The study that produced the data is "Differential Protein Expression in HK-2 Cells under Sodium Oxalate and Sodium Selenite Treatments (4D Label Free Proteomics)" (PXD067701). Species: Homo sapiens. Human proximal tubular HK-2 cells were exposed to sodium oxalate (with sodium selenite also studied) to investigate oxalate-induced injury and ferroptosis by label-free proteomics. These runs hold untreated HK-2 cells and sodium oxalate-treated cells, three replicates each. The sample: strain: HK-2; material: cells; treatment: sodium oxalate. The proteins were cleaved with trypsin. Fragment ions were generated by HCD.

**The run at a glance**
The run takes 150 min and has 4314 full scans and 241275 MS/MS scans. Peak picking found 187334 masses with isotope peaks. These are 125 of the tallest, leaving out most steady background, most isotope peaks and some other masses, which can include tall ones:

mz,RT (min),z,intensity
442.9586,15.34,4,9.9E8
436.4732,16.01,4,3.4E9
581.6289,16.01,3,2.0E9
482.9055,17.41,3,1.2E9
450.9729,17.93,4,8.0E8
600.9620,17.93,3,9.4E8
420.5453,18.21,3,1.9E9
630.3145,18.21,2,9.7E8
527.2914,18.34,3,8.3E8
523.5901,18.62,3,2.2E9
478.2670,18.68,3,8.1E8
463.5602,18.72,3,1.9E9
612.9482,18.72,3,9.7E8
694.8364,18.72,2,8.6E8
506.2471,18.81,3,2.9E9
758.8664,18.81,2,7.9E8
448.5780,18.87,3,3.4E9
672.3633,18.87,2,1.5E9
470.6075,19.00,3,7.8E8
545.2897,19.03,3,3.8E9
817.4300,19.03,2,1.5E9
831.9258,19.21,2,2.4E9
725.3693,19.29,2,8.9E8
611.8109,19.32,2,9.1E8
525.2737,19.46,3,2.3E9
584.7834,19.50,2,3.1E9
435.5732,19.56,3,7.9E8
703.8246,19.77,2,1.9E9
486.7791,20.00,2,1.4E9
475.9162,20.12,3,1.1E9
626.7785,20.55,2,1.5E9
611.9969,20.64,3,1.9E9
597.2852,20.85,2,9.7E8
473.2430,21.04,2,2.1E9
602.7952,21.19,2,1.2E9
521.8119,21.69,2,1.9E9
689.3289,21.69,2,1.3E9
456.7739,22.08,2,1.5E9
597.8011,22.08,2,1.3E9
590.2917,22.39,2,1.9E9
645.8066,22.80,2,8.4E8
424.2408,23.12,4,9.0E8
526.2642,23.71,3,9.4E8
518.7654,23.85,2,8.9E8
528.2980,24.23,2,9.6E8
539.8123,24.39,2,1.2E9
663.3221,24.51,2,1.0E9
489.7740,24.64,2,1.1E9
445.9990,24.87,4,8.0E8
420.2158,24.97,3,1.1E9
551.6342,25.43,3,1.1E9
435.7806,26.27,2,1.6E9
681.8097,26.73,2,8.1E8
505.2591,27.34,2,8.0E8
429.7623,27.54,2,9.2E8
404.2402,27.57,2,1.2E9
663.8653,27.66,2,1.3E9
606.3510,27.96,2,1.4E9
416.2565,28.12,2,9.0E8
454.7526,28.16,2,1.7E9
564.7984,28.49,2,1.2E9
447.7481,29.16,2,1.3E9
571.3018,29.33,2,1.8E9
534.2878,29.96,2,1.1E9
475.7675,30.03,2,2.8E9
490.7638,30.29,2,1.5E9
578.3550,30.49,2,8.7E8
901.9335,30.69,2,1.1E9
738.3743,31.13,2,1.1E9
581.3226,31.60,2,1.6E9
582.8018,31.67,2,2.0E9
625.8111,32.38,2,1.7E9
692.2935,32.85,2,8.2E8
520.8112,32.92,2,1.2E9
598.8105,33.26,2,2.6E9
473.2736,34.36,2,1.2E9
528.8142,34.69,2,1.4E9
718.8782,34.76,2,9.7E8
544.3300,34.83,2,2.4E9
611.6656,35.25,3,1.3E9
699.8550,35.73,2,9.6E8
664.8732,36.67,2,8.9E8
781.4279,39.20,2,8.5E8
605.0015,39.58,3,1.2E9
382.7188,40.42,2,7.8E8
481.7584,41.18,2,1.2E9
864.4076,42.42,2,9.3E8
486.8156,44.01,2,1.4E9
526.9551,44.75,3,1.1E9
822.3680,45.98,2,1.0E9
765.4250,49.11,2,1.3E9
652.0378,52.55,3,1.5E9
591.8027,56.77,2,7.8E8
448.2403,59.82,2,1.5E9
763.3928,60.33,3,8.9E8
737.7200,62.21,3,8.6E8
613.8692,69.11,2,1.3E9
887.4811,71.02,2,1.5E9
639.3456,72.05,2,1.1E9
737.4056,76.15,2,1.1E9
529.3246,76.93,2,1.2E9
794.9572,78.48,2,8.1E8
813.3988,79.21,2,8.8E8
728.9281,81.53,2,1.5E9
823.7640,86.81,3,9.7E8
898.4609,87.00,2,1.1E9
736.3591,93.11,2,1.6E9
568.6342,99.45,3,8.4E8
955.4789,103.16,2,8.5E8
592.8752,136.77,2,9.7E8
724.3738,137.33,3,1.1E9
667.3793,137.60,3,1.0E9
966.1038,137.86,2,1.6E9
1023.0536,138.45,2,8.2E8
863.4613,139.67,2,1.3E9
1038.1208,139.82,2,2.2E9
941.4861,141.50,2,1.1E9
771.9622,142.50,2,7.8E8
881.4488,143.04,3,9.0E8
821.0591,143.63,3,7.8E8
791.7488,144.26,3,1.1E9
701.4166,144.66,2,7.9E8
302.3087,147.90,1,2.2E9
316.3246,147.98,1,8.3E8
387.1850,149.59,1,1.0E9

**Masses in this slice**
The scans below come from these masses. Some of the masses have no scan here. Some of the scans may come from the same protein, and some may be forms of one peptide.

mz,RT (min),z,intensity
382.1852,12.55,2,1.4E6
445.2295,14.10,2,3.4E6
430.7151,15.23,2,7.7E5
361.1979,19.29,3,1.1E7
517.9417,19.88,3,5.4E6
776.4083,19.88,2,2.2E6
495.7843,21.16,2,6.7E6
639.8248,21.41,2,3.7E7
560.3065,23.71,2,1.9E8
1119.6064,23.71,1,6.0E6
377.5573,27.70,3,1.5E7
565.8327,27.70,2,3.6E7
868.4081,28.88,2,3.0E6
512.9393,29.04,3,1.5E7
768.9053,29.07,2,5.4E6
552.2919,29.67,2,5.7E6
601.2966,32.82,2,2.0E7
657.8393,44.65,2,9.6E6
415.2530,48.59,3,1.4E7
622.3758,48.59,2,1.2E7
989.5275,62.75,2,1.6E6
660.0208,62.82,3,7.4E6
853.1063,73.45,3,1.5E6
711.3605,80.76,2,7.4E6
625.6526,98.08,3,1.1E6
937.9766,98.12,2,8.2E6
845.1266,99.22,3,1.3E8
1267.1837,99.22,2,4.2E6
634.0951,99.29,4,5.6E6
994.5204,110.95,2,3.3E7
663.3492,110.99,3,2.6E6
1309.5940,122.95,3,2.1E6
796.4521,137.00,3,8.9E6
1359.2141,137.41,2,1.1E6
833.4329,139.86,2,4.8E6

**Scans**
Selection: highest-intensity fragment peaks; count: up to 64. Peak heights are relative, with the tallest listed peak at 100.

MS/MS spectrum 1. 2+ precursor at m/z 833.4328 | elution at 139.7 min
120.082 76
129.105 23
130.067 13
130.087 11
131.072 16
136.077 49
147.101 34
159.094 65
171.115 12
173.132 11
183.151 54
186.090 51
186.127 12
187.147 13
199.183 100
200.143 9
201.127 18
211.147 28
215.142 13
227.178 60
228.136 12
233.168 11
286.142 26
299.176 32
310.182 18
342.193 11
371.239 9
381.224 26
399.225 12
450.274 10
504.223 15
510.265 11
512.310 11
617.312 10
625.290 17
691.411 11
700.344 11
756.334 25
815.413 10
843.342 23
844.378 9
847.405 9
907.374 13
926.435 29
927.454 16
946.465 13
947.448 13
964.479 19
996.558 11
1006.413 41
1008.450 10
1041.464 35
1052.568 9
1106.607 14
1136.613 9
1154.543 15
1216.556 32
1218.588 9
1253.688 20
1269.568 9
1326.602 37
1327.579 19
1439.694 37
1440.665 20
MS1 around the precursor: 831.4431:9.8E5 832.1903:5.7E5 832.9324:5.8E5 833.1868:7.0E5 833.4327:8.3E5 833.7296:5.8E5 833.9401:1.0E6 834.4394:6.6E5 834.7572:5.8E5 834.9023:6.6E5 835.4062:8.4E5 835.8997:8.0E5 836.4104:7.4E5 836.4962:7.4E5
Sequences that fit: {"LILGDIDGLMDEFSK": "99%"}
Source protein: Nuclear pore complex protein Nup107 (NUP107, P57740)
What each peak is: y3 (381.22) | y4 (510.27) | y5 (625.29) | y6 (756.33) | y8 (926.44) | y9 (1041.46) | y10 (1154.54) | y11 (1269.57) | y12 (1326.60) | y13 (1439.69) | b2 (227.18) | b5 (512.31) | y1-H2O (129.11) | y1-NH3 (130.09) | a2 (199.18) | LGD internal (286.14) | ILGD internal (399.23) | F immonium (120.08)

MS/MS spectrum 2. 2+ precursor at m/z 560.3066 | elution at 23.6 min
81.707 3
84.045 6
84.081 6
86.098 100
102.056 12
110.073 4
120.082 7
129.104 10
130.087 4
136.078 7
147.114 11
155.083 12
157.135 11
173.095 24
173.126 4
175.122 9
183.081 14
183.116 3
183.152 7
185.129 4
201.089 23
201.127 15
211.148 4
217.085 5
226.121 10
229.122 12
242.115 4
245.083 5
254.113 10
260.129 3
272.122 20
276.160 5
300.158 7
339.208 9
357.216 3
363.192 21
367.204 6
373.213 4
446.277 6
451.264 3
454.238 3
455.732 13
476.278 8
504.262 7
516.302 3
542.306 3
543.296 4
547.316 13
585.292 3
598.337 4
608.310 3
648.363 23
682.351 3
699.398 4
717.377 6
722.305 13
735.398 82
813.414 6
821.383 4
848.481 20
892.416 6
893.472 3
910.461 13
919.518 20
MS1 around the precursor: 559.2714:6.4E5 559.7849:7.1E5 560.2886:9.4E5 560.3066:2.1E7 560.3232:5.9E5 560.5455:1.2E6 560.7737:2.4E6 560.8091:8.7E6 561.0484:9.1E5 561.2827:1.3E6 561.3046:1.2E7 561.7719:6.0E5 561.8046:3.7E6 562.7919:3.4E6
Sequences that fit: {"EAALSTALSEK": "99%"}
Source protein: Prelamin-A/C (LMNA, P02545)
What each peak is: y1 (147.11) | y2 (276.16) | y3 (363.19) | y4 (476.28) | y5 (547.32) | y6 (648.36) | y7 (735.40) | y8 (848.48) | y9 (919.52) | b2 (201.09) | y1-H2O (129.10) | y1-NH3 (130.09) | b2-H2O (183.08) | b3-H2O (254.11) | b4-H2O (367.20) | b5-H2O (454.24) | a1 (102.06) | a2 (173.10) | AL-CO internal (157.14) | LS-H2O internal (183.12) | AL internal (185.13) | LS internal (201.13) | SE internal (217.09) | STA-H2O internal (242.12) | STA internal (260.13) | ALST internal (373.21) | E-H2O immonium (84.05) | K-NH3 immonium (84.08) | L/I immonium (86.10)

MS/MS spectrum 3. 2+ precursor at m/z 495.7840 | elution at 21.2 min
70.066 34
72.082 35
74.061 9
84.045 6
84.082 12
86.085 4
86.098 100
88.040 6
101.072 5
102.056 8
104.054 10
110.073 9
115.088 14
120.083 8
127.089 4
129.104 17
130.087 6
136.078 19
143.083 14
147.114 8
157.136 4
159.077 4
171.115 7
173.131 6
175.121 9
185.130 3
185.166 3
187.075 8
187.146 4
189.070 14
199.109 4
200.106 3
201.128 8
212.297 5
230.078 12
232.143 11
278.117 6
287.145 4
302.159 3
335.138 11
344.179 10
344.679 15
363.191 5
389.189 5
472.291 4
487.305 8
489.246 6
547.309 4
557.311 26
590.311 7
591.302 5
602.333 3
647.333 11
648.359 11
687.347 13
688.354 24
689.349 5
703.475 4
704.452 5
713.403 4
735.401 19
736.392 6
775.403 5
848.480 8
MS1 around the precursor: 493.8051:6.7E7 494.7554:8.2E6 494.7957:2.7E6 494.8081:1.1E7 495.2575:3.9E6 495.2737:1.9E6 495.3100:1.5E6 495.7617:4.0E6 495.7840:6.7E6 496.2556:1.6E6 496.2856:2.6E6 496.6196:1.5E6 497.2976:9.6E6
Compared with scan 2, the neutral mass is about 129.05 Da lighter. Recurring here: that scan's y1, y3, y5, y6, y7 and y8.
Sequences that fit: {"AALSTALSEK": "90%"}
Source protein: Prelamin-A/C (LMNA, P02545)
What each peak is: y1 (147.11) | y3 (363.19) | y5 (547.31) | y6 (648.36) | y7 (735.40) | y8 (848.48) | b2 (143.08) | y1-H2O (129.10) | y1-NH3 (130.09) | a2 (115.09) | T immonium (74.06) | E-H2O immonium (84.05) | K-NH3 immonium (84.08) | L/I immonium (86.10) | E immonium (102.06)

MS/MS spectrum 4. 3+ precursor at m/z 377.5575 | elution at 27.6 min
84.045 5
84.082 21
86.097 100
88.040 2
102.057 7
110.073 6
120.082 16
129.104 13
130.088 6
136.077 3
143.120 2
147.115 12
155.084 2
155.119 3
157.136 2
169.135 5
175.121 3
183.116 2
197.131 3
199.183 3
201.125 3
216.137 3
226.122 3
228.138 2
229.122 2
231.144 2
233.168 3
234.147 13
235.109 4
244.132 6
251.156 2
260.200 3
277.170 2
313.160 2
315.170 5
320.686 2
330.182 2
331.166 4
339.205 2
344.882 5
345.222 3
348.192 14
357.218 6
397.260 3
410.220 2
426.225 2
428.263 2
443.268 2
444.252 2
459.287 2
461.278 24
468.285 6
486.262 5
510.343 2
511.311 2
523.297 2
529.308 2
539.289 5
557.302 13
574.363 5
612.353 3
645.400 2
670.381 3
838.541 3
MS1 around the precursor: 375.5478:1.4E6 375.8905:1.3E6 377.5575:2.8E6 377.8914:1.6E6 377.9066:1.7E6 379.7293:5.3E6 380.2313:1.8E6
Sequences that fit: {"KDLEALLNSK": "99%"}
Source protein: Prelamin-A/C (LMNA, P02545)
What each peak is: y1 (147.12) | y2 (234.15) | y3 (348.19) | y4 (461.28) | y4²⁺ (231.14) | y5 (574.36) | y6 (645.40) | b2 (244.13) | b3 (357.22) | b4 (486.26) | b5 (557.30) | b6 (670.38) | y1-H2O (129.10) | y1-NH3 (130.09) | y3-H2O (330.18) | y3-NH3 (331.17) | y4-H2O (443.27) | y4-NH3 (444.25) | b2-H2O (226.12) | b3-H2O (339.21) | b5-H2O (539.29) | a2 (216.14) | a5 (529.31) | DL-CO internal (201.13) | LN internal (228.14) | DL internal (229.12) | LNS internal (315.17) | E-H2O immonium (84.05) | K-NH3 immonium (84.08) | L/I immonium (86.10) | D immonium (88.04) | E immonium (102.06)

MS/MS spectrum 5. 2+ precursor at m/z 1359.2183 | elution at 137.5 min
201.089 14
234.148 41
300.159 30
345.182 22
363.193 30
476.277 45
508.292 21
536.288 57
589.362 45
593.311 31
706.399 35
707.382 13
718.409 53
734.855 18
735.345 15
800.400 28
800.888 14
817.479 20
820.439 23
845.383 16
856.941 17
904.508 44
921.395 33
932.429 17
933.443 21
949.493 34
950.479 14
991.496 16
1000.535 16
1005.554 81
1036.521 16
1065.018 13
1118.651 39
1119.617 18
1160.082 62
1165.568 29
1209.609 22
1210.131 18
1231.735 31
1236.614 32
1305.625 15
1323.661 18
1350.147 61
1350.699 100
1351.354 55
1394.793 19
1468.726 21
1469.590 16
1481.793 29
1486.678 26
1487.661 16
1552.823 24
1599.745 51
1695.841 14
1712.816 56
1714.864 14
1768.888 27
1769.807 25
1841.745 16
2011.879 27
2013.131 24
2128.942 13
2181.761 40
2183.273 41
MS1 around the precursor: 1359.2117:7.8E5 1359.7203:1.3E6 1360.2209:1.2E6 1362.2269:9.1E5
Sequences that fit: {"EAVVHGLNESEASYLITSVELLESK": "98%"}
Source protein: Long-chain-fatty-acid--CoA ligase 4 (ACSL4, O60488)
What each peak is: y2 (234.15) | y3 (363.19) | y4 (476.28) | y5 (589.36) | y6 (718.41) | y7 (817.48) | y8 (904.51) | y9 (1005.55) | y10 (1118.65) | y11 (1231.74) | y12 (1394.79) | y13 (1481.79) | y21²⁺ (1160.08) | y22²⁺ (1209.61) | b2 (201.09) | b3 (300.16) | b5 (536.29) | b6 (593.31) | b7 (706.40) | b8 (820.44) | b9 (949.49) | b10 (1036.52) | b11 (1165.57) | b12 (1236.61) | b14 (1486.68) | b15 (1599.75) | b15²⁺ (800.40) | b16²⁺ (856.94) | b20²⁺ (1065.02) | y3-H2O (345.18) | b13-H2O (1305.63) | b14-H2O²⁺ (734.86) | b14-NH3²⁺ (735.35) | b16-NH3 (1695.84) | b19-H2O²⁺ (991.50) | a5 (508.29) | precursor-NH3²⁺ (1350.70)

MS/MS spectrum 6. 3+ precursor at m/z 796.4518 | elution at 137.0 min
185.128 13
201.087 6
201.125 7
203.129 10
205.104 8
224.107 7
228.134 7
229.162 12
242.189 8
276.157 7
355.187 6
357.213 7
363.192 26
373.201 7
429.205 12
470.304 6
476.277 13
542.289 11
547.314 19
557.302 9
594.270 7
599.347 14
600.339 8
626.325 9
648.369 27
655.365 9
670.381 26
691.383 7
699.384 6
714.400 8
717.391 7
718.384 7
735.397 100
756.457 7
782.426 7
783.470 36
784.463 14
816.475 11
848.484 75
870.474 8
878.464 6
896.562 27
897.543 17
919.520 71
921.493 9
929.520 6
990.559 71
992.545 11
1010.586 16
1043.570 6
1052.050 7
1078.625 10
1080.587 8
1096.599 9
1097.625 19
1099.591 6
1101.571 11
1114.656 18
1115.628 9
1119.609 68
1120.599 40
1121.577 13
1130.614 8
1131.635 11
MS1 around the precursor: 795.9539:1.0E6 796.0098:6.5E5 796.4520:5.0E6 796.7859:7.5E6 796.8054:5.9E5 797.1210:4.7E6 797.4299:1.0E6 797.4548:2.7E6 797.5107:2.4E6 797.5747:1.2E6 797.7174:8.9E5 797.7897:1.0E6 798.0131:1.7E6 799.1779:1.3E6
Sequences that fit: no peptide assigned

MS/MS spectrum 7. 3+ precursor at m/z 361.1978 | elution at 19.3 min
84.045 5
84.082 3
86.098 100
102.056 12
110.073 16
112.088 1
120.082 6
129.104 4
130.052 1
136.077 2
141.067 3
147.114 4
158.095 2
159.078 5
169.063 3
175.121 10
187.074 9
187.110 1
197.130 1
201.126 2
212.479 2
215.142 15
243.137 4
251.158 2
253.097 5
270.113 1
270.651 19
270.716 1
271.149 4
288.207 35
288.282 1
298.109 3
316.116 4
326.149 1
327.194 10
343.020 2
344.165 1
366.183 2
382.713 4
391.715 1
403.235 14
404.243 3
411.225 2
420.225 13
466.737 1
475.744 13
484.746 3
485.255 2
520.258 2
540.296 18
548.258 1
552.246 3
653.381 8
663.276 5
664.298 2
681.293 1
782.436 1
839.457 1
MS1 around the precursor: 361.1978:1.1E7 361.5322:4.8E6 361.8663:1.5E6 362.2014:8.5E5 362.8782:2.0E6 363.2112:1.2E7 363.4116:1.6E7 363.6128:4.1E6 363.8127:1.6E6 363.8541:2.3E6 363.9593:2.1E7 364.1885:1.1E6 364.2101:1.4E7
Sequences that fit: {"LEGELHDLR": "99%"}
Source protein: Prelamin-A/C (LMNA, P02545)
What each peak is: y1 (175.12) | y2 (288.21) | y3 (403.24) | y4 (540.30) | y4²⁺ (270.65) | y5 (653.38) | y5²⁺ (327.19) | y6²⁺ (391.72) | y7²⁺ (420.23) | y8²⁺ (484.75) | b2 (243.14) | y1-NH3 (158.10) | y6-H2O²⁺ (382.71) | y7-H2O²⁺ (411.23) | y8-H2O²⁺ (475.74) | a2 (215.14) | EG-CO internal (159.08) | EG-H2O internal (169.06) | EG internal (187.07) | HD internal (253.10) | EGE-H2O internal (298.11) | EGE internal (316.12) | LHD internal (366.18) | E-H2O immonium (84.05) | L/I immonium (86.10) | E immonium (102.06) | H immonium (110.07) | R-NH3 immonium (112.09)

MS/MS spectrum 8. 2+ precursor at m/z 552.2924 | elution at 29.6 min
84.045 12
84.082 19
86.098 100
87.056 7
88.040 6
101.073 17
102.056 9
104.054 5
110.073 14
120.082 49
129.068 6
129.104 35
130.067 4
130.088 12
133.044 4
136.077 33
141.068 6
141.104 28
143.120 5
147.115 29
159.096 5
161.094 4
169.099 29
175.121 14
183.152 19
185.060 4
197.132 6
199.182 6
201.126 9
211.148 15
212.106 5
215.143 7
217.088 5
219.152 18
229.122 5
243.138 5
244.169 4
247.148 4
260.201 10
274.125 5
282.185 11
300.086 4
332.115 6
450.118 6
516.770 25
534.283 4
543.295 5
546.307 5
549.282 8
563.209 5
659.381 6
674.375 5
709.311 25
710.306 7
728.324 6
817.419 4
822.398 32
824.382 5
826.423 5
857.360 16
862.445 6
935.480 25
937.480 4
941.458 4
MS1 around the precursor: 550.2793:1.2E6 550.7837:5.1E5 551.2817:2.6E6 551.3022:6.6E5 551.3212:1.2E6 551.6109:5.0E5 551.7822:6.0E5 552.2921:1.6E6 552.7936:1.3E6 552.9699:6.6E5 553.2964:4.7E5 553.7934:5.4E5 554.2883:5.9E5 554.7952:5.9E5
Sequences that fit: {"APLIC[Carbamidomethyl]C[Carbamidomethyl]EIK": "99%"}
Source protein: Long-chain-fatty-acid--CoA ligase 4 (ACSL4, O60488)
What each peak is: y1 (147.12) | y2 (260.20) | y4 (549.28) | y5 (709.31) | y6 (822.40) | y7 (935.48) | y8²⁺ (516.77) | b2 (169.10) | b3 (282.19) | y1-H2O (129.10) | y1-NH3 (130.09) | a2 (141.10) | PL-CO internal (183.15) | PL internal (211.15) | EI-CO internal (215.14) | EI internal (243.14) | IC[Carbamidomethyl] internal (274.13) | C[Carbamidomethyl]C[Carbamidomethyl]E internal (450.12) | E-H2O immonium (84.05) | K-NH3 immonium (84.08) | L/I immonium (86.10) | E immonium (102.06) | C(cam) immonium (133.04)

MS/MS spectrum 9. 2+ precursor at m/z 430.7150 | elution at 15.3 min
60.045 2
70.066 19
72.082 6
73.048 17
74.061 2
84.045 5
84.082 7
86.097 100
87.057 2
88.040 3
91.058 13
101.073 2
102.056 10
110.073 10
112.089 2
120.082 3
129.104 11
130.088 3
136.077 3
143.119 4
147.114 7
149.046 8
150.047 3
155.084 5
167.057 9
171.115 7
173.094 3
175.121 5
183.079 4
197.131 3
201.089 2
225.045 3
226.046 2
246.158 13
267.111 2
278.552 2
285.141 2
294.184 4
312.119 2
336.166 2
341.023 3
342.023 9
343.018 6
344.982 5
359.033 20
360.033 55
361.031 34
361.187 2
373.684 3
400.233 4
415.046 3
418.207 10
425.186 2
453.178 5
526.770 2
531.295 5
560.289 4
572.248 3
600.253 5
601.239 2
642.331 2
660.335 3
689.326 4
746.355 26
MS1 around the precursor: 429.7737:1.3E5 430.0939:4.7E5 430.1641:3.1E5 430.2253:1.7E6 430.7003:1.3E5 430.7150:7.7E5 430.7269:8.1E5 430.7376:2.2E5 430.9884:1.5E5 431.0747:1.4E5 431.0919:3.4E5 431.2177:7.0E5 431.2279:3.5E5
Sequences that fit: {"EAELGDAR": "90%"}
Source protein: Prelamin-A/C (LMNA, P02545)
What each peak is: y1 (175.12) | y2 (246.16) | y3 (361.19) | y4 (418.21) | y5 (531.30) | y6 (660.34) | b2 (201.09) | y6-H2O (642.33) | b2-H2O (183.08) | b3-H2O (312.12) | a1 (102.06) | a2 (173.09) | E-H2O immonium (84.05) | L/I immonium (86.10) | D immonium (88.04) | R-NH3 immonium (112.09)

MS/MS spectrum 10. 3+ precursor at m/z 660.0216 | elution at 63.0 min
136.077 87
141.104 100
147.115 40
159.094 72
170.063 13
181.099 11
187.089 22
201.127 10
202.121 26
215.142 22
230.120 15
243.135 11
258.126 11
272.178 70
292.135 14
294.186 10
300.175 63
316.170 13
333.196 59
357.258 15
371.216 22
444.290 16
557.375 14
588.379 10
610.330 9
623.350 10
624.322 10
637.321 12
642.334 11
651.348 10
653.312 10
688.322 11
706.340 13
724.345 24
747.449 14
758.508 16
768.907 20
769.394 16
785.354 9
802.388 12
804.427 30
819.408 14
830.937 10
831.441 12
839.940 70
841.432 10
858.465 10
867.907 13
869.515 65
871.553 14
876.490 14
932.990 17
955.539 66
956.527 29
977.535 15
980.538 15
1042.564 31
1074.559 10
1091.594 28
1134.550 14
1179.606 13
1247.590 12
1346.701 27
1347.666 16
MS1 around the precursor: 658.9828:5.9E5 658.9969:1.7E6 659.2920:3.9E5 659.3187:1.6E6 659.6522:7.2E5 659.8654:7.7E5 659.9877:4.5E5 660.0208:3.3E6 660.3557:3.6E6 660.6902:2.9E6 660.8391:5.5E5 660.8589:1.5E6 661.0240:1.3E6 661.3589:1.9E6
Sequences that fit: {"IWAAGAGATHSPPTDLVWK": "99%"}
Source protein: Prelamin-A/C (LMNA, P02545)
What each peak is: y1 (147.12) | y2 (333.20) | y7 (858.47) | y8 (955.54) | y9 (1042.56) | y10 (1179.61) | y15²⁺ (768.91) | y16²⁺ (804.43) | y17²⁺ (839.94) | y18²⁺ (932.99) | b2 (300.18) | b3 (371.22) | y2-NH3 (316.17) | y17-H2O²⁺ (830.94) | y17-NH3²⁺ (831.44) | a2 (272.18) | PPTDLV internal (623.35) | W immonium (159.09)

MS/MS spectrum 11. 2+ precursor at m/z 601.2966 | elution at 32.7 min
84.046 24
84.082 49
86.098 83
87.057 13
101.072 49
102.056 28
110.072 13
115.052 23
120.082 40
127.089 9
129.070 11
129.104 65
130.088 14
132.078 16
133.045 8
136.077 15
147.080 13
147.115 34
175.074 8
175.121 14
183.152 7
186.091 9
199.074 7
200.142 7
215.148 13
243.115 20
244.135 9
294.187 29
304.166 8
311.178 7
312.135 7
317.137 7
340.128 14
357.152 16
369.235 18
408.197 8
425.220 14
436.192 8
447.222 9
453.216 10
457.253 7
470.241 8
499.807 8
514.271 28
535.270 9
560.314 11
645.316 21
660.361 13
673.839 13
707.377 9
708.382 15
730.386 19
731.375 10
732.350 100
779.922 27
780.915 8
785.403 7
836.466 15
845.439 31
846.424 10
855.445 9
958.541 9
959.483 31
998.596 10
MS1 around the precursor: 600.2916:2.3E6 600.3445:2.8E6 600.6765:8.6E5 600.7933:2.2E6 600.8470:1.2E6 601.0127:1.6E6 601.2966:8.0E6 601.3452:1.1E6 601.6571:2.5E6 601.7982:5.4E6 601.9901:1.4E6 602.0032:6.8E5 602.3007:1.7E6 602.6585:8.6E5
Sequences that fit: {"GGQNISMGYFK": "99%"}
Source protein: Long-chain-fatty-acid--CoA ligase 4 (ACSL4, O60488)
What each peak is: y1 (147.12) | y2 (294.19) | y3 (457.25) | y4 (514.27) | y5 (645.32) | y6 (732.35) | y7 (845.44) | y8 (959.48) | b2 (115.05) | b3 (243.12) | b4 (357.15) | b5 (470.24) | y1-H2O (129.10) | y1-NH3 (130.09) | y9-H2O²⁺ (535.27) | b4-NH3 (340.13) | b5-NH3 (453.22) | a2 (87.06) | GQ internal (186.09) | Q-NH3 immonium (84.05) | K-NH3 immonium (84.08) | L/I immonium (86.10) | Q immonium (101.07) | F immonium (120.08) | Y immonium (136.08)

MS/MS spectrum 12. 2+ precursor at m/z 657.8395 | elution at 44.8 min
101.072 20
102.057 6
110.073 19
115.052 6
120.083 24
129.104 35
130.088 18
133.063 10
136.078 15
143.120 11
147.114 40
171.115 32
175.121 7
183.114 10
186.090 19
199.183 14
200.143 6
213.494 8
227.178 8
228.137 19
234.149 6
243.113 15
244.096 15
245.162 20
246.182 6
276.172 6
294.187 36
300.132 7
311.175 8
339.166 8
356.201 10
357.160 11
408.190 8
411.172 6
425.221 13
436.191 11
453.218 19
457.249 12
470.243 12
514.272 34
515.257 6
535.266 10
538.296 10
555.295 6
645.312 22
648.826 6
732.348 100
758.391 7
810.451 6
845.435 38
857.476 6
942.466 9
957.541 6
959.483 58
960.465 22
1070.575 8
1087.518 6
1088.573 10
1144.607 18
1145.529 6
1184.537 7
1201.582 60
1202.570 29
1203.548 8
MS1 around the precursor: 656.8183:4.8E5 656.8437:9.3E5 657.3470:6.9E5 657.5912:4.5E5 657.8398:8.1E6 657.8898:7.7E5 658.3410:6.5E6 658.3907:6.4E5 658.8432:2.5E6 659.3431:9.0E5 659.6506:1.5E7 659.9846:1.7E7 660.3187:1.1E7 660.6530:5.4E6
Against scan 11, this peptide measures about 113.09 Da heavier. The peaks in common include scan 11's y1, y2, y3, y4, y5, y6, y7 and y8. Shifted by that mass: scan 11's b2 to 228.14 (b3 here), b3 to 356.20 (b4 here), b4 to 470.24 (b5 here).
Sequences that fit: {"IGGQNISMGYFK": "99%"}
Source protein: Long-chain-fatty-acid--CoA ligase 4 (ACSL4, O60488)
What each peak is: y1 (147.11) | y2 (294.19) | y3 (457.25) | y4 (514.27) | y5 (645.31) | y6 (732.35) | y7 (845.44) | y8 (959.48) | y11 (1201.58) | b2 (171.12) | b3 (228.14) | b4 (356.20) | b5 (470.24) | y1-H2O (129.10) | y1-NH3 (130.09) | y2-H2O (276.17) | y9-H2O²⁺ (535.27) | b4-NH3 (339.17) | b5-NH3 (453.22) | a2 (143.12) | a3 (200.14) | precursor-H2O²⁺ (648.83) | GG internal (115.05) | GQ internal (186.09) | QN internal (243.11) | GQN internal (300.13) | Q immonium (101.07) | F immonium (120.08) | Y immonium (136.08)

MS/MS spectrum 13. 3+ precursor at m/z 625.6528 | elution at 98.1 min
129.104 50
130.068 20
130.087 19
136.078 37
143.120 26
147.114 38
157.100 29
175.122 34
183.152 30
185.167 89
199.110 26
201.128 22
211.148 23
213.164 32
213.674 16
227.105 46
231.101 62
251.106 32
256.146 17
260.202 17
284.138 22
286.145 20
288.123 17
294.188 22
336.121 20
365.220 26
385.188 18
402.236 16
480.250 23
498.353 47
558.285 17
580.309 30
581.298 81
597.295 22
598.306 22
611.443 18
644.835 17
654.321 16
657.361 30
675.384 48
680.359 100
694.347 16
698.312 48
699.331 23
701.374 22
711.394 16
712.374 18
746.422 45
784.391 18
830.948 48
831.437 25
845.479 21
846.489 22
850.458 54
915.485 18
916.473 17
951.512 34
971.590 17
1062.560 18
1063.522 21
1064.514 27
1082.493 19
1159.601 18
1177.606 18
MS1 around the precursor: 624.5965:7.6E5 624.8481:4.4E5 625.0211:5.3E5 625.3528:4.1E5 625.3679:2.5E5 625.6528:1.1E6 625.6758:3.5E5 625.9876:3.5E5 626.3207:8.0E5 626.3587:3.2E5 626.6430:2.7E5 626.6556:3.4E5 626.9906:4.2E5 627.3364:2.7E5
Sequences that fit: {"SPEPWTPETGLVTDAFK": "99%"}
Source protein: Long-chain-fatty-acid--CoA ligase 4 (ACSL4, O60488) (or a close relative)
What each peak is: y1 (147.11) | y3 (365.22) | y4 (480.25) | y5 (581.30) | y6 (680.36) | y8 (850.46) | y9 (951.51) | y11 (1177.61) | b6 (698.31) | b10 (1082.49) | y1-H2O (129.10) | y1-NH3 (130.09) | y10-H2O (1062.56) | y10-NH3 (1063.52) | y11-H2O (1159.60) | y11-H2O²⁺ (580.31) | a3 (286.15) | PWT internal (385.19)

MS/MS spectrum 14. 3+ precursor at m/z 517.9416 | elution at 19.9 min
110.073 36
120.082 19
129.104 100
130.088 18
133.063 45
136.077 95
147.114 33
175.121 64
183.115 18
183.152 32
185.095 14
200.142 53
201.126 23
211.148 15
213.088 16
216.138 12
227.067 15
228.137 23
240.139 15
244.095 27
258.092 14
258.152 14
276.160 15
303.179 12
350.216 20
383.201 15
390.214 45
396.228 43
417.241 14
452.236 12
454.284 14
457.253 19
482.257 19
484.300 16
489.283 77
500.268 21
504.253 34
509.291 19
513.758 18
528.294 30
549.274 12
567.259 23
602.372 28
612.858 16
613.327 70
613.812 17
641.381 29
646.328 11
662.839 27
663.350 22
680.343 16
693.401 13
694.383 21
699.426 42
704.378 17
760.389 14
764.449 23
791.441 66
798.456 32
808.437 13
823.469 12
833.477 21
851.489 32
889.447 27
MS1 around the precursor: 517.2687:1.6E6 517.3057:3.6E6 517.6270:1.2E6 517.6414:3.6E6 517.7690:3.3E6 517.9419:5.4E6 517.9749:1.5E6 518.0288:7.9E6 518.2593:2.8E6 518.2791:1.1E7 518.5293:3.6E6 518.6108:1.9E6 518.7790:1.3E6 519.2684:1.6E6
Sequences that fit: {"NLVGAAHEELQQSR": "98%"}
Source protein: Prelamin-A/C (LMNA, P02545)
What each peak is: y1 (175.12) | y3 (390.21) | y7 (889.45) | y8²⁺ (513.76) | y9²⁺ (549.27) | y12²⁺ (662.84) | b2 (228.14) | y4-H2O (500.27) | b7-NH3 (646.33) | b13-H2O²⁺ (680.34) | a2 (200.14) | H immonium (110.07)

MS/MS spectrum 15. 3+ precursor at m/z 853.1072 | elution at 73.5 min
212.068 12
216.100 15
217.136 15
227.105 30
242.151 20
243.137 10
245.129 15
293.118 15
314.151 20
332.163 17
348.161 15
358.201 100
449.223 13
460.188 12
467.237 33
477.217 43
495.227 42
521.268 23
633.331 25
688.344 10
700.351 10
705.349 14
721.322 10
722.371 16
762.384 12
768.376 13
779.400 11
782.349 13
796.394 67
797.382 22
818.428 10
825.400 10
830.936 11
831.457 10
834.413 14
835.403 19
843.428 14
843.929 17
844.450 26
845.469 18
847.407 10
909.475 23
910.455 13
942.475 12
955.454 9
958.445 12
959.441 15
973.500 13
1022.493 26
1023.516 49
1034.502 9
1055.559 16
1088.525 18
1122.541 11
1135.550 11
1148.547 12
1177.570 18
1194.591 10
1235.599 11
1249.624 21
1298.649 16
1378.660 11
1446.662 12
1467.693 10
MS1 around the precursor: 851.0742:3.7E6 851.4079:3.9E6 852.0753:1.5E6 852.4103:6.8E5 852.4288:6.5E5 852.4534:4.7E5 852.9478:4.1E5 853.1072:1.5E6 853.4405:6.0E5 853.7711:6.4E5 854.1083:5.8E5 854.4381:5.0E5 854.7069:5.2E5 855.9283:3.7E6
Sequences that fit: {"LQTMKEELDFQK[Carbamyl]NIYSEELR": "90%"}
Source protein: Prelamin-A/C (LMNA, P02545)
What each peak is: y5 (633.33) | y6 (796.39) | y7 (909.48) | y8 (1023.52) | y9 (1194.59) | b2 (242.15) | b8 (973.50) | b9 (1088.53) | b10 (1235.60) | b18²⁺ (1135.55) | y9-NH3 (1177.57) | precursor-NH3³⁺ (847.41)

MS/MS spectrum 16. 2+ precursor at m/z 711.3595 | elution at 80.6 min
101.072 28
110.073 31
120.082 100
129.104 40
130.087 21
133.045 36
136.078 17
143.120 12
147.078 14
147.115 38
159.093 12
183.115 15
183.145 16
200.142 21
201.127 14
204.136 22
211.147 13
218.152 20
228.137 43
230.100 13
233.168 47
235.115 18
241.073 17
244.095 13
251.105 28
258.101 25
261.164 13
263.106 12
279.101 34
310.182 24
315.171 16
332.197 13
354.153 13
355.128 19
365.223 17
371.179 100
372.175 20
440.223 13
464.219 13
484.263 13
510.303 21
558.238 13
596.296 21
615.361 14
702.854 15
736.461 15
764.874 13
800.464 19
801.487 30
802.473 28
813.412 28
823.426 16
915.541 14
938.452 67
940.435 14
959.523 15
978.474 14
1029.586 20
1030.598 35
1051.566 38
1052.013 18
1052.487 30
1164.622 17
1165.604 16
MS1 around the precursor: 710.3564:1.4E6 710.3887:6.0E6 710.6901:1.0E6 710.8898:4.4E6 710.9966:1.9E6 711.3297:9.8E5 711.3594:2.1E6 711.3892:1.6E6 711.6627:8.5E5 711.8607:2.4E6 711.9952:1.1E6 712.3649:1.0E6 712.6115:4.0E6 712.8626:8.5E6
Sequences that fit: {"C[Carbamidomethyl]PLIDNIC[Carbamidomethyl]AFAK": "99%"}
Source protein: Long-chain-fatty-acid--CoA ligase 4 (ACSL4, O60488)
What each peak is: y1 (147.12) | y2 (218.15) | y3 (365.22) | y5 (596.30) | y7 (823.43) | y8 (938.45) | y10 (1164.62) | b3 (371.18) | b4 (484.26) | y1-H2O (129.10) | y1-NH3 (130.09) | y2-H2O (200.14) | y2-NH3 (201.13) | a1 (133.05) | a2 (230.10) | F immonium (120.08)

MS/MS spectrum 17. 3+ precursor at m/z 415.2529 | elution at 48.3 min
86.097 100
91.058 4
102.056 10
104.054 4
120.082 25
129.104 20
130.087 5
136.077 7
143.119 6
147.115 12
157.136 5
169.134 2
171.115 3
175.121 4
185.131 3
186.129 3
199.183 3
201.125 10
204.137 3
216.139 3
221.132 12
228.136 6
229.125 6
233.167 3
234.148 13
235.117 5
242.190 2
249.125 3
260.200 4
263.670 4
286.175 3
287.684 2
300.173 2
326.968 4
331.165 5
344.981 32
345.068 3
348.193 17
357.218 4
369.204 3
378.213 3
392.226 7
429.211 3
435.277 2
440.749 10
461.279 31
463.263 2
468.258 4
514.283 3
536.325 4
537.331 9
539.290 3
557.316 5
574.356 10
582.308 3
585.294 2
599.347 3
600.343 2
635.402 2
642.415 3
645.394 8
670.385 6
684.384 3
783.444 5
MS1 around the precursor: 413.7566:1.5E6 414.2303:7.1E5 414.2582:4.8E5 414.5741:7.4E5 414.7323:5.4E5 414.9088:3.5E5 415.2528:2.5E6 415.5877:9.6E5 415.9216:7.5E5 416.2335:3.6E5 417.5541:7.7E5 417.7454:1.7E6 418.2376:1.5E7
Compared with scan 4, the neutral mass is about 113.09 Da heavier. Shared peaks include that scan's y1, y2, y3, y4, y5 and y6. Moved by the same mass, divided by the ion's charge: scan 4's b2 to 357.22 (b3 here), b4 to 599.35 (b5 here), b5 to 670.39 (b6 here), y4²⁺ to 287.68 (y5²⁺ here).
Sequences that fit: {"LKDLEALLNSK": "99%"}
Source protein: Prelamin-A/C (LMNA, P02545)
What each peak is: y1 (147.12) | y2 (234.15) | y3 (348.19) | y4 (461.28) | y5 (574.36) | y5²⁺ (287.68) | y6 (645.39) | b2 (242.19) | b3 (357.22) | b5 (599.35) | b5²⁺ (300.17) | b6 (670.39) | y1-H2O (129.10) | y1-NH3 (130.09) | y2-H2O (216.14) | y3-NH3 (331.17) | y10-NH3²⁺ (557.32) | b5-NH3 (582.31) | AL-CO internal (157.14) | AL internal (185.13) | LN internal (228.14) | L/I immonium (86.10) | E immonium (102.06)

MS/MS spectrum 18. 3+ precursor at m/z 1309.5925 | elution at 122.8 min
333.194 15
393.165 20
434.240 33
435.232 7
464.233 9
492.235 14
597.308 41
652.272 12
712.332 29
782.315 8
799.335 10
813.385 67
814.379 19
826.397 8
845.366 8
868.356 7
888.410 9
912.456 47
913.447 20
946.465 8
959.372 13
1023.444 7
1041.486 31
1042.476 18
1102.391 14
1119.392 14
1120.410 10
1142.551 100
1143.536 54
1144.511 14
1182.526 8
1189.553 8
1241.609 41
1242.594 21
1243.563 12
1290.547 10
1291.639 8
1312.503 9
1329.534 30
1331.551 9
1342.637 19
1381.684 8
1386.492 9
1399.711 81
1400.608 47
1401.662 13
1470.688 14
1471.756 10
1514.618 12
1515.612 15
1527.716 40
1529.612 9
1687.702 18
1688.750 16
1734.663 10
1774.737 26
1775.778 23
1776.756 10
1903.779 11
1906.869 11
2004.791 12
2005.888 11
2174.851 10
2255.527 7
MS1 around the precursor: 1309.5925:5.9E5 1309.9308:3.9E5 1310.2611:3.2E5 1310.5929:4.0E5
Sequences that fit: {"FMNVC[Carbamidomethyl]FC[Carbamidomethyl]C[Carbamidomethyl]P[Oxidation]IGQGYGLTESC[Carbamidomethyl]GAGTVTEVTDYTTGR picked at isotope +2": "90%"}
Source protein: Long-chain-fatty-acid--CoA ligase 4 (ACSL4, O60488)
What each peak is: y3 (333.19) | y4 (434.24) | y5 (597.31) | y6 (712.33) | y7 (813.39) | y8 (912.46) | y9 (1041.49) | y10 (1142.55) | y11 (1241.61) | y12 (1342.64) | y13 (1399.71) | y14 (1470.69) | y15 (1527.72) | b3 (393.17) | b4 (492.24) | b5 (652.27) | b6 (799.34) | b7 (959.37) | b8 (1119.39) | y13-H2O (1381.68) | y23-NH3²⁺ (1189.55) | b6-NH3 (782.32) | b8-NH3 (1102.39) | b16-NH3 (1903.78) | b17-NH3 (2004.79) | YGLT internal (435.23)

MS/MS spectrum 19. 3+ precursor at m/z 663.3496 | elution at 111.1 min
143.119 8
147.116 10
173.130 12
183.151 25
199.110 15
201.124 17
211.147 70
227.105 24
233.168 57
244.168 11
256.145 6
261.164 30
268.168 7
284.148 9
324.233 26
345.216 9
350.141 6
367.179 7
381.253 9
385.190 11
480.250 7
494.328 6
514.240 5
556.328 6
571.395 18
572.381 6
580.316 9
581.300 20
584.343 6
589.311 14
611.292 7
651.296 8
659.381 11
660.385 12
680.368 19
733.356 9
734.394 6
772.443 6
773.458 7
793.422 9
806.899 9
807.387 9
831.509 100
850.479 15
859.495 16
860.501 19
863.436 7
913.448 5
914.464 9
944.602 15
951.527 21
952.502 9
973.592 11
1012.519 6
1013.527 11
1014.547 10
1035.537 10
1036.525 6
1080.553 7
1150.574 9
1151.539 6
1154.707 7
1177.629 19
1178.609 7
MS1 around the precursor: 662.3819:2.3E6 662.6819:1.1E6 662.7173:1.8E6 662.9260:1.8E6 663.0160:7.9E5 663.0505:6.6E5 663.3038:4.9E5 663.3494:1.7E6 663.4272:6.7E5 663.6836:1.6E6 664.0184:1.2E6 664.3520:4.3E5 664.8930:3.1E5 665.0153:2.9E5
Compared with scan 13, the neutral mass is about 113.09 Da heavier. Shared peaks include scan 13's y1, y4, y5, y6, y9 and y11.
Sequences that fit: {"LSPEPWTPETGLVTDAFK": "90%"}
Source protein: Long-chain-fatty-acid--CoA ligase 4 (ACSL4, O60488) (or a close relative)
What each peak is: y1 (147.12) | y4 (480.25) | y5 (581.30) | y6 (680.37) | y8 (850.48) | y9 (951.53) | y10 (1080.55) | y11 (1177.63) | y11²⁺ (589.31) | b2 (201.12) | y11-H2O²⁺ (580.32) | a2 (173.13)

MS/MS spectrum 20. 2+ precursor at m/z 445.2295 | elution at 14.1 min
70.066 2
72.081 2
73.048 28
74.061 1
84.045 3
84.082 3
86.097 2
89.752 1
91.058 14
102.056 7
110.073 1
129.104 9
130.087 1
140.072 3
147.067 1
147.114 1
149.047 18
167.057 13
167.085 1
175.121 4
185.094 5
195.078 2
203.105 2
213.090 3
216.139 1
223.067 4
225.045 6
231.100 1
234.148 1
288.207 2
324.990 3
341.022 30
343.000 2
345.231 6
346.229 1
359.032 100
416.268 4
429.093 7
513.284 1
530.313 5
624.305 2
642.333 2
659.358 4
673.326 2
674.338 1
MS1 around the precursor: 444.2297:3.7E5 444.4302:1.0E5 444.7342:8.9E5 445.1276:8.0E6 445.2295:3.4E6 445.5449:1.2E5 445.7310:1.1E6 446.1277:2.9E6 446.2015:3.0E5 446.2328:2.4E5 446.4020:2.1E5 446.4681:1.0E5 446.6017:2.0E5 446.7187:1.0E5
Sequences that fit: {"ETENAGLR": "90%"}
Source protein: Prelamin-A/C (LMNA, P02545)
What each peak is: y1 (175.12) | y2 (288.21) | y3 (345.23) | y4 (416.27) | y5 (530.31) | y6 (659.36) | b2 (231.10) | y5-NH3 (513.28) | y6-NH3 (642.33) | b2-H2O (213.09) | a1 (102.06) | a2 (203.11) | T immonium (74.06) | E-H2O immonium (84.05) | L/I immonium (86.10)

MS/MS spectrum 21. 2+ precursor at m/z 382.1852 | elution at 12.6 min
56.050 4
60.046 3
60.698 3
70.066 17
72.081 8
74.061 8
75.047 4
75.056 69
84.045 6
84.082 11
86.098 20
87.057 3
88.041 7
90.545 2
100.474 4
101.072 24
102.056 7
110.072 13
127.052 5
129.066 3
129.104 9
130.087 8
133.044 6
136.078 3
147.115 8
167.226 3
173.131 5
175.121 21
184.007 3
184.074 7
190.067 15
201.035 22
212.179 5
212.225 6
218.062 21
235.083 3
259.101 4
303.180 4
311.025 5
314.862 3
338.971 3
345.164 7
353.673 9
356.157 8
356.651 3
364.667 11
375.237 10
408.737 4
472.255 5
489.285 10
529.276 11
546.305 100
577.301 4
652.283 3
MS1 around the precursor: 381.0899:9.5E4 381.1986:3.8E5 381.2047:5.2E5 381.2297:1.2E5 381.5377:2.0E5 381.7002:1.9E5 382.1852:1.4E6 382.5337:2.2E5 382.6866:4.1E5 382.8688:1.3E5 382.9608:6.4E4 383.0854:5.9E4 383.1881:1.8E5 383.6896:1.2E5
Sequences that fit: {"GC[Carbamidomethyl]GNSLR": "99%"}
Source protein: Prelamin-A/C (LMNA, P02545)
What each peak is: y1 (175.12) | y3 (375.24) | y4 (489.29) | y5 (546.31) | y6²⁺ (353.67) | b2 (218.06) | y4-NH3 (472.26) | y5-NH3 (529.28) | a2 (190.07) | S immonium (60.05) | L/I immonium (86.10) | N immonium (87.06) | C(cam) immonium (133.04)

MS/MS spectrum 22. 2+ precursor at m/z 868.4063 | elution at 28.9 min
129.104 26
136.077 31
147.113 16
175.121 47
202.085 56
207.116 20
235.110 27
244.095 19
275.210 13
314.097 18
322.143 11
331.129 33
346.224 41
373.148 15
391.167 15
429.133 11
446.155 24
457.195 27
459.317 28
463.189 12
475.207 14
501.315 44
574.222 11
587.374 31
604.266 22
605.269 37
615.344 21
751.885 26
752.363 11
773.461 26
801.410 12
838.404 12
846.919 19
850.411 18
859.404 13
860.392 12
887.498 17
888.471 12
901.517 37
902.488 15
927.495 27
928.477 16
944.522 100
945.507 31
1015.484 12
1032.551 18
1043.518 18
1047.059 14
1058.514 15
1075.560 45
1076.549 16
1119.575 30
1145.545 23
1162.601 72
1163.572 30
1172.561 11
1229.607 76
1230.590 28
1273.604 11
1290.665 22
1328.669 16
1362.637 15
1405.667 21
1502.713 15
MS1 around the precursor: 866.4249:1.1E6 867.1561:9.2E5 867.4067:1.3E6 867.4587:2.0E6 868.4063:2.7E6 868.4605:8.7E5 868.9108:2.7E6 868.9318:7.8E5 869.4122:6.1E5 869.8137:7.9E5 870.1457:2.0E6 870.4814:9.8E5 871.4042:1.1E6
Sequences that fit: {"SNEDQSMGNWQIK[Carbamyl]R": "90%"}
Source protein: Prelamin-A/C (LMNA, P02545)
What each peak is: y1 (175.12) | y2 (346.22) | y3 (459.32) | y4 (587.37) | y5 (773.46) | y6 (887.50) | y7 (944.52) | y8 (1075.56) | y9 (1162.60) | y10 (1290.67) | y11 (1405.67) | b2 (202.09) | b3 (331.13) | b4 (446.16) | b5 (574.22) | y7-NH3 (927.50) | b3-NH3 (314.10) | b4-NH3 (429.13) | precursor-H2O²⁺ (859.40)

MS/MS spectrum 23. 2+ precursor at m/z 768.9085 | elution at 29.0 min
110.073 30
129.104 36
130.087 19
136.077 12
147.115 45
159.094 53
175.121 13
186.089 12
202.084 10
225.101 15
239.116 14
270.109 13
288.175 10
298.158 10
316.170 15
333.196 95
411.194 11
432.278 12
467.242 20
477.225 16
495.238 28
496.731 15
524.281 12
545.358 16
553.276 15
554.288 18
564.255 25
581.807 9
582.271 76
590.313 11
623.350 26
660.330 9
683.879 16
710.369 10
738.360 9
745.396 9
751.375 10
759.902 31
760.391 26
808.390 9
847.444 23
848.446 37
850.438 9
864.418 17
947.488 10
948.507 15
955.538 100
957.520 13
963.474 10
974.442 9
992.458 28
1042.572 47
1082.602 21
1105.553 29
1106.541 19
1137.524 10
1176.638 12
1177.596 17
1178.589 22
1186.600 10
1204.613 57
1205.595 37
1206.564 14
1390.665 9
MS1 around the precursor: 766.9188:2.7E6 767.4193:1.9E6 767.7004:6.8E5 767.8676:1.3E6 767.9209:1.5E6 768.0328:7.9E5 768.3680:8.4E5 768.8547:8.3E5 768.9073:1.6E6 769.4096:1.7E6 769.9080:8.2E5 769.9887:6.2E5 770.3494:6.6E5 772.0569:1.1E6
Compared with scan 10, the neutral mass is about 441.24 Da lighter. Recurring here: scan 10's y1, y2, y8 and y9.
Sequences that fit: {"GAGATHSPPTDLVWK": "99%"}
Source protein: Prelamin-A/C (LMNA, P02545)
What each peak is: y1 (147.12) | y2 (333.20) | y4 (545.36) | y8 (955.54) | y9 (1042.57) | b3 (186.09) | b6 (495.24) | b7 (582.27) | b11 (992.46) | b11²⁺ (496.73) | b12 (1105.55) | b12²⁺ (553.28) | b13 (1204.61) | y1-H2O (129.10) | y1-NH3 (130.09) | y2-NH3 (316.17) | y10-NH3²⁺ (581.81) | b4-H2O (239.12) | b6-H2O (477.23) | b7-H2O (564.26) | b11-H2O (974.44) | b13-H2O (1186.60) | a6 (467.24) | precursor-H2O²⁺ (759.90) | precursor-NH3²⁺ (760.39) | HS internal (225.10) | PPTD internal (411.19) | PPTDL internal (524.28) | PPTDLV internal (623.35) | H immonium (110.07) | W immonium (159.09)

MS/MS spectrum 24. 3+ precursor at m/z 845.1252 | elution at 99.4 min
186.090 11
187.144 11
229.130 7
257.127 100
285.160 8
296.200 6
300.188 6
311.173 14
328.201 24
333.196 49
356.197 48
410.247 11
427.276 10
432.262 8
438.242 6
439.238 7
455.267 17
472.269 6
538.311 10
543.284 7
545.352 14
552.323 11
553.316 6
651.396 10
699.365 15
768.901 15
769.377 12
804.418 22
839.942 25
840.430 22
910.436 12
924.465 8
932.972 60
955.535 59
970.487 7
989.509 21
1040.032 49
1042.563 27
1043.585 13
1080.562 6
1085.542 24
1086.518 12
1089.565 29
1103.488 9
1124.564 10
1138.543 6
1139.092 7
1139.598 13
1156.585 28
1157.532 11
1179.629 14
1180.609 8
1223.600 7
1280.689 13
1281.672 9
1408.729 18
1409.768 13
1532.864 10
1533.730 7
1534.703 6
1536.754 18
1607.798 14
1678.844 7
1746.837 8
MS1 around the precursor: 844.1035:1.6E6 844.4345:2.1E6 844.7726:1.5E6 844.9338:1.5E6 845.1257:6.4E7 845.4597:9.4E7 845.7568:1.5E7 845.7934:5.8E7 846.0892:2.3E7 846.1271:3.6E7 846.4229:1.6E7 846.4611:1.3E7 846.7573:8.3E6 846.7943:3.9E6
Relative to scan 10, the neutral mass is about 555.31 Da heavier. Shared peaks include that scan's y2, y8, y9, y10, y15²⁺, y16²⁺, y17²⁺ and y18²⁺.
Sequences that fit: {"AGQVVTIWAAGAGATHSPPTDLVWK": "99%"}
Source protein: Prelamin-A/C (LMNA, P02545)
What each peak is: y2 (333.20) | y3 (432.26) | y4 (545.35) | y8 (955.54) | y9 (1042.56) | y10 (1179.63) | y11 (1280.69) | y13 (1408.73) | y15 (1536.75) | y15²⁺ (768.90) | y16 (1607.80) | y16²⁺ (804.42) | y17 (1678.84) | y17²⁺ (839.94) | y18²⁺ (932.97) | y19²⁺ (989.51) | y20²⁺ (1040.03) | y21²⁺ (1089.57) | y22²⁺ (1139.09) | b3 (257.13) | b4 (356.20) | b5 (455.27) | y18-NH3²⁺ (924.47) | y21-H2O²⁺ (1080.56) | b5-NH3 (438.24) | b6-H2O (538.31) | b7-H2O (651.40) | a3 (229.13) | a4 (328.20) | GQ internal (186.09) | GQV internal (285.16) | y22²⁺+i (1139.60)

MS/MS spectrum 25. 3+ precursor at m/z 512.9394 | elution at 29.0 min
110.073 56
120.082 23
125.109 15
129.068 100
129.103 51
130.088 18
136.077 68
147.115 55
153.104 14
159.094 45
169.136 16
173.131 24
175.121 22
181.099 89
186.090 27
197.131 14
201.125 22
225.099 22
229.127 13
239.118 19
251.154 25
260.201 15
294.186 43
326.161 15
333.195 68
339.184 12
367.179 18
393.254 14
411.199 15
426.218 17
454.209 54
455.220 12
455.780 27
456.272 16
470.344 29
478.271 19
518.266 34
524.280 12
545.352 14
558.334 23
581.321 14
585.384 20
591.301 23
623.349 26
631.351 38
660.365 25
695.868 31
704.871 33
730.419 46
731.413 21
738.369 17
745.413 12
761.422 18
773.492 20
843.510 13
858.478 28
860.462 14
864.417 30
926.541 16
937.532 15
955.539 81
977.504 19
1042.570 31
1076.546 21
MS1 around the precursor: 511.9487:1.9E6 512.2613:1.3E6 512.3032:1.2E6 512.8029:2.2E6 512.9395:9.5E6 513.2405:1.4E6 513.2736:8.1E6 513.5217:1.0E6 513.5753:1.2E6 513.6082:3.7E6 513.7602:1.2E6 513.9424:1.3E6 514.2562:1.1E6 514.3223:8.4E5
The same neutral mass as scan 23, at another charge and at about the same time. The peaks in common include scan 23's b3, y1, y2, y4, y8 and y9.
Sequences that fit: {"GAGATHSPPTDLVWK": "99%"}
Source protein: Prelamin-A/C (LMNA, P02545)
What each peak is: y1 (147.12) | y2 (333.20) | y4 (545.35) | y6 (761.42) | y7 (858.48) | y8 (955.54) | y8²⁺ (478.27) | y9 (1042.57) | y13²⁺ (704.87) | b2 (129.07) | b3 (186.09) | y1-H2O (129.10) | y1-NH3 (130.09) | y8-H2O (937.53) | y10-H2O²⁺ (581.32) | y13-H2O²⁺ (695.87) | b4-H2O (239.12) | GATH internal (367.18) | PPTDL internal (524.28) | PPTDLV internal (623.35) | H immonium (110.07) | W immonium (159.09)

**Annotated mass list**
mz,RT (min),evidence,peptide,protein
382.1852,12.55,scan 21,GC[Carbamidomethyl]GNSLR,LMNA
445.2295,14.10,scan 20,ETENAGLR,LMNA
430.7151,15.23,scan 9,EAELGDAR,LMNA
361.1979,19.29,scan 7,LEGELHDLR,LMNA
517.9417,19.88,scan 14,NLVGAAHEELQQSR,LMNA
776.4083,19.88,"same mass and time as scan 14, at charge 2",NLVGAAHEELQQSR,LMNA
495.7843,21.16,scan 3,AALSTALSEK,LMNA
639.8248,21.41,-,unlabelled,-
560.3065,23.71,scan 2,EAALSTALSEK,LMNA
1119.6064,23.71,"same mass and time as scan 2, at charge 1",EAALSTALSEK,LMNA
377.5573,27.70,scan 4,KDLEALLNSK,LMNA
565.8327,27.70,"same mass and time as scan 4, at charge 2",KDLEALLNSK,LMNA
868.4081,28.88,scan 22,SNEDQSMGNWQIK[Carbamyl]R,LMNA
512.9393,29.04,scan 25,GAGATHSPPTDLVWK,LMNA
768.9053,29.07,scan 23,GAGATHSPPTDLVWK,LMNA
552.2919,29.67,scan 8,APLIC[Carbamidomethyl]C[Carbamidomethyl]EIK,ACSL4
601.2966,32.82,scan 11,GGQNISMGYFK,ACSL4
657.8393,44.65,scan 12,IGGQNISMGYFK,ACSL4
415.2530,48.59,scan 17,LKDLEALLNSK,LMNA
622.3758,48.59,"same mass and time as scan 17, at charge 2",LKDLEALLNSK,LMNA
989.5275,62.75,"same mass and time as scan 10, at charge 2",IWAAGAGATHSPPTDLVWK,LMNA
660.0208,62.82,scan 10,IWAAGAGATHSPPTDLVWK,LMNA
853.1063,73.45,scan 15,LQTMKEELDFQK[Carbamyl]NIYSEELR,LMNA
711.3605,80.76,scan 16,C[Carbamidomethyl]PLIDNIC[Carbamidomethyl]AFAK,ACSL4
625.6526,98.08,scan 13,SPEPWTPETGLVTDAFK,ACSL4 (or a close relative)
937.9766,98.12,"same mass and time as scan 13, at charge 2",SPEPWTPETGLVTDAFK,ACSL4 (or a close relative)
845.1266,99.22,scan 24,AGQVVTIWAAGAGATHSPPTDLVWK,LMNA
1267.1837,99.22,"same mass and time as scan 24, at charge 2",AGQVVTIWAAGAGATHSPPTDLVWK,LMNA
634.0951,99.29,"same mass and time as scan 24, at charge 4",AGQVVTIWAAGAGATHSPPTDLVWK,LMNA
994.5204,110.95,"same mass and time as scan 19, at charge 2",LSPEPWTPETGLVTDAFK,ACSL4 (or a close relative)
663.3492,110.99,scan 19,LSPEPWTPETGLVTDAFK,ACSL4 (or a close relative)
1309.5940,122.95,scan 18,FMNVC[Carbamidomethyl]FC[Carbamidomethyl]C[Carbamidomethyl]P[Oxidation]IGQGYGLTESC[Carbamidomethyl]GAGTVTEVTDYTTGR picked at isotope +2,ACSL4
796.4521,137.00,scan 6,unlabelled,-
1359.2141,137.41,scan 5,EAVVHGLNESEASYLITSVELLESK,ACSL4
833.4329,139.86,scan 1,LILGDIDGLMDEFSK,NUP107

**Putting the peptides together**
- Scans 2, 3, 4, 7, 9, 10, 14, 15, 17, 20, 21, 22, 23, 24 and 25: 14 peptides of Prelamin-A/C (LMNA, P02545). These scans cover residues 53-60, 82-89, 134-155, 158-166, 197-216, 283-296, 458-471, 491-515 and 521-527 of its 664 residues.
- Scans 5, 8, 11, 12, 13, 16, 18 and 19: 8 peptides of Long-chain-fatty-acid--CoA ligase 4 (ACSL4, O60488). These scans cover residues 187-211, 453-487, 490-498, 521-532, 595-606 and 673-690 of its 711 residues. 2 of the peptides could also come from a close relative.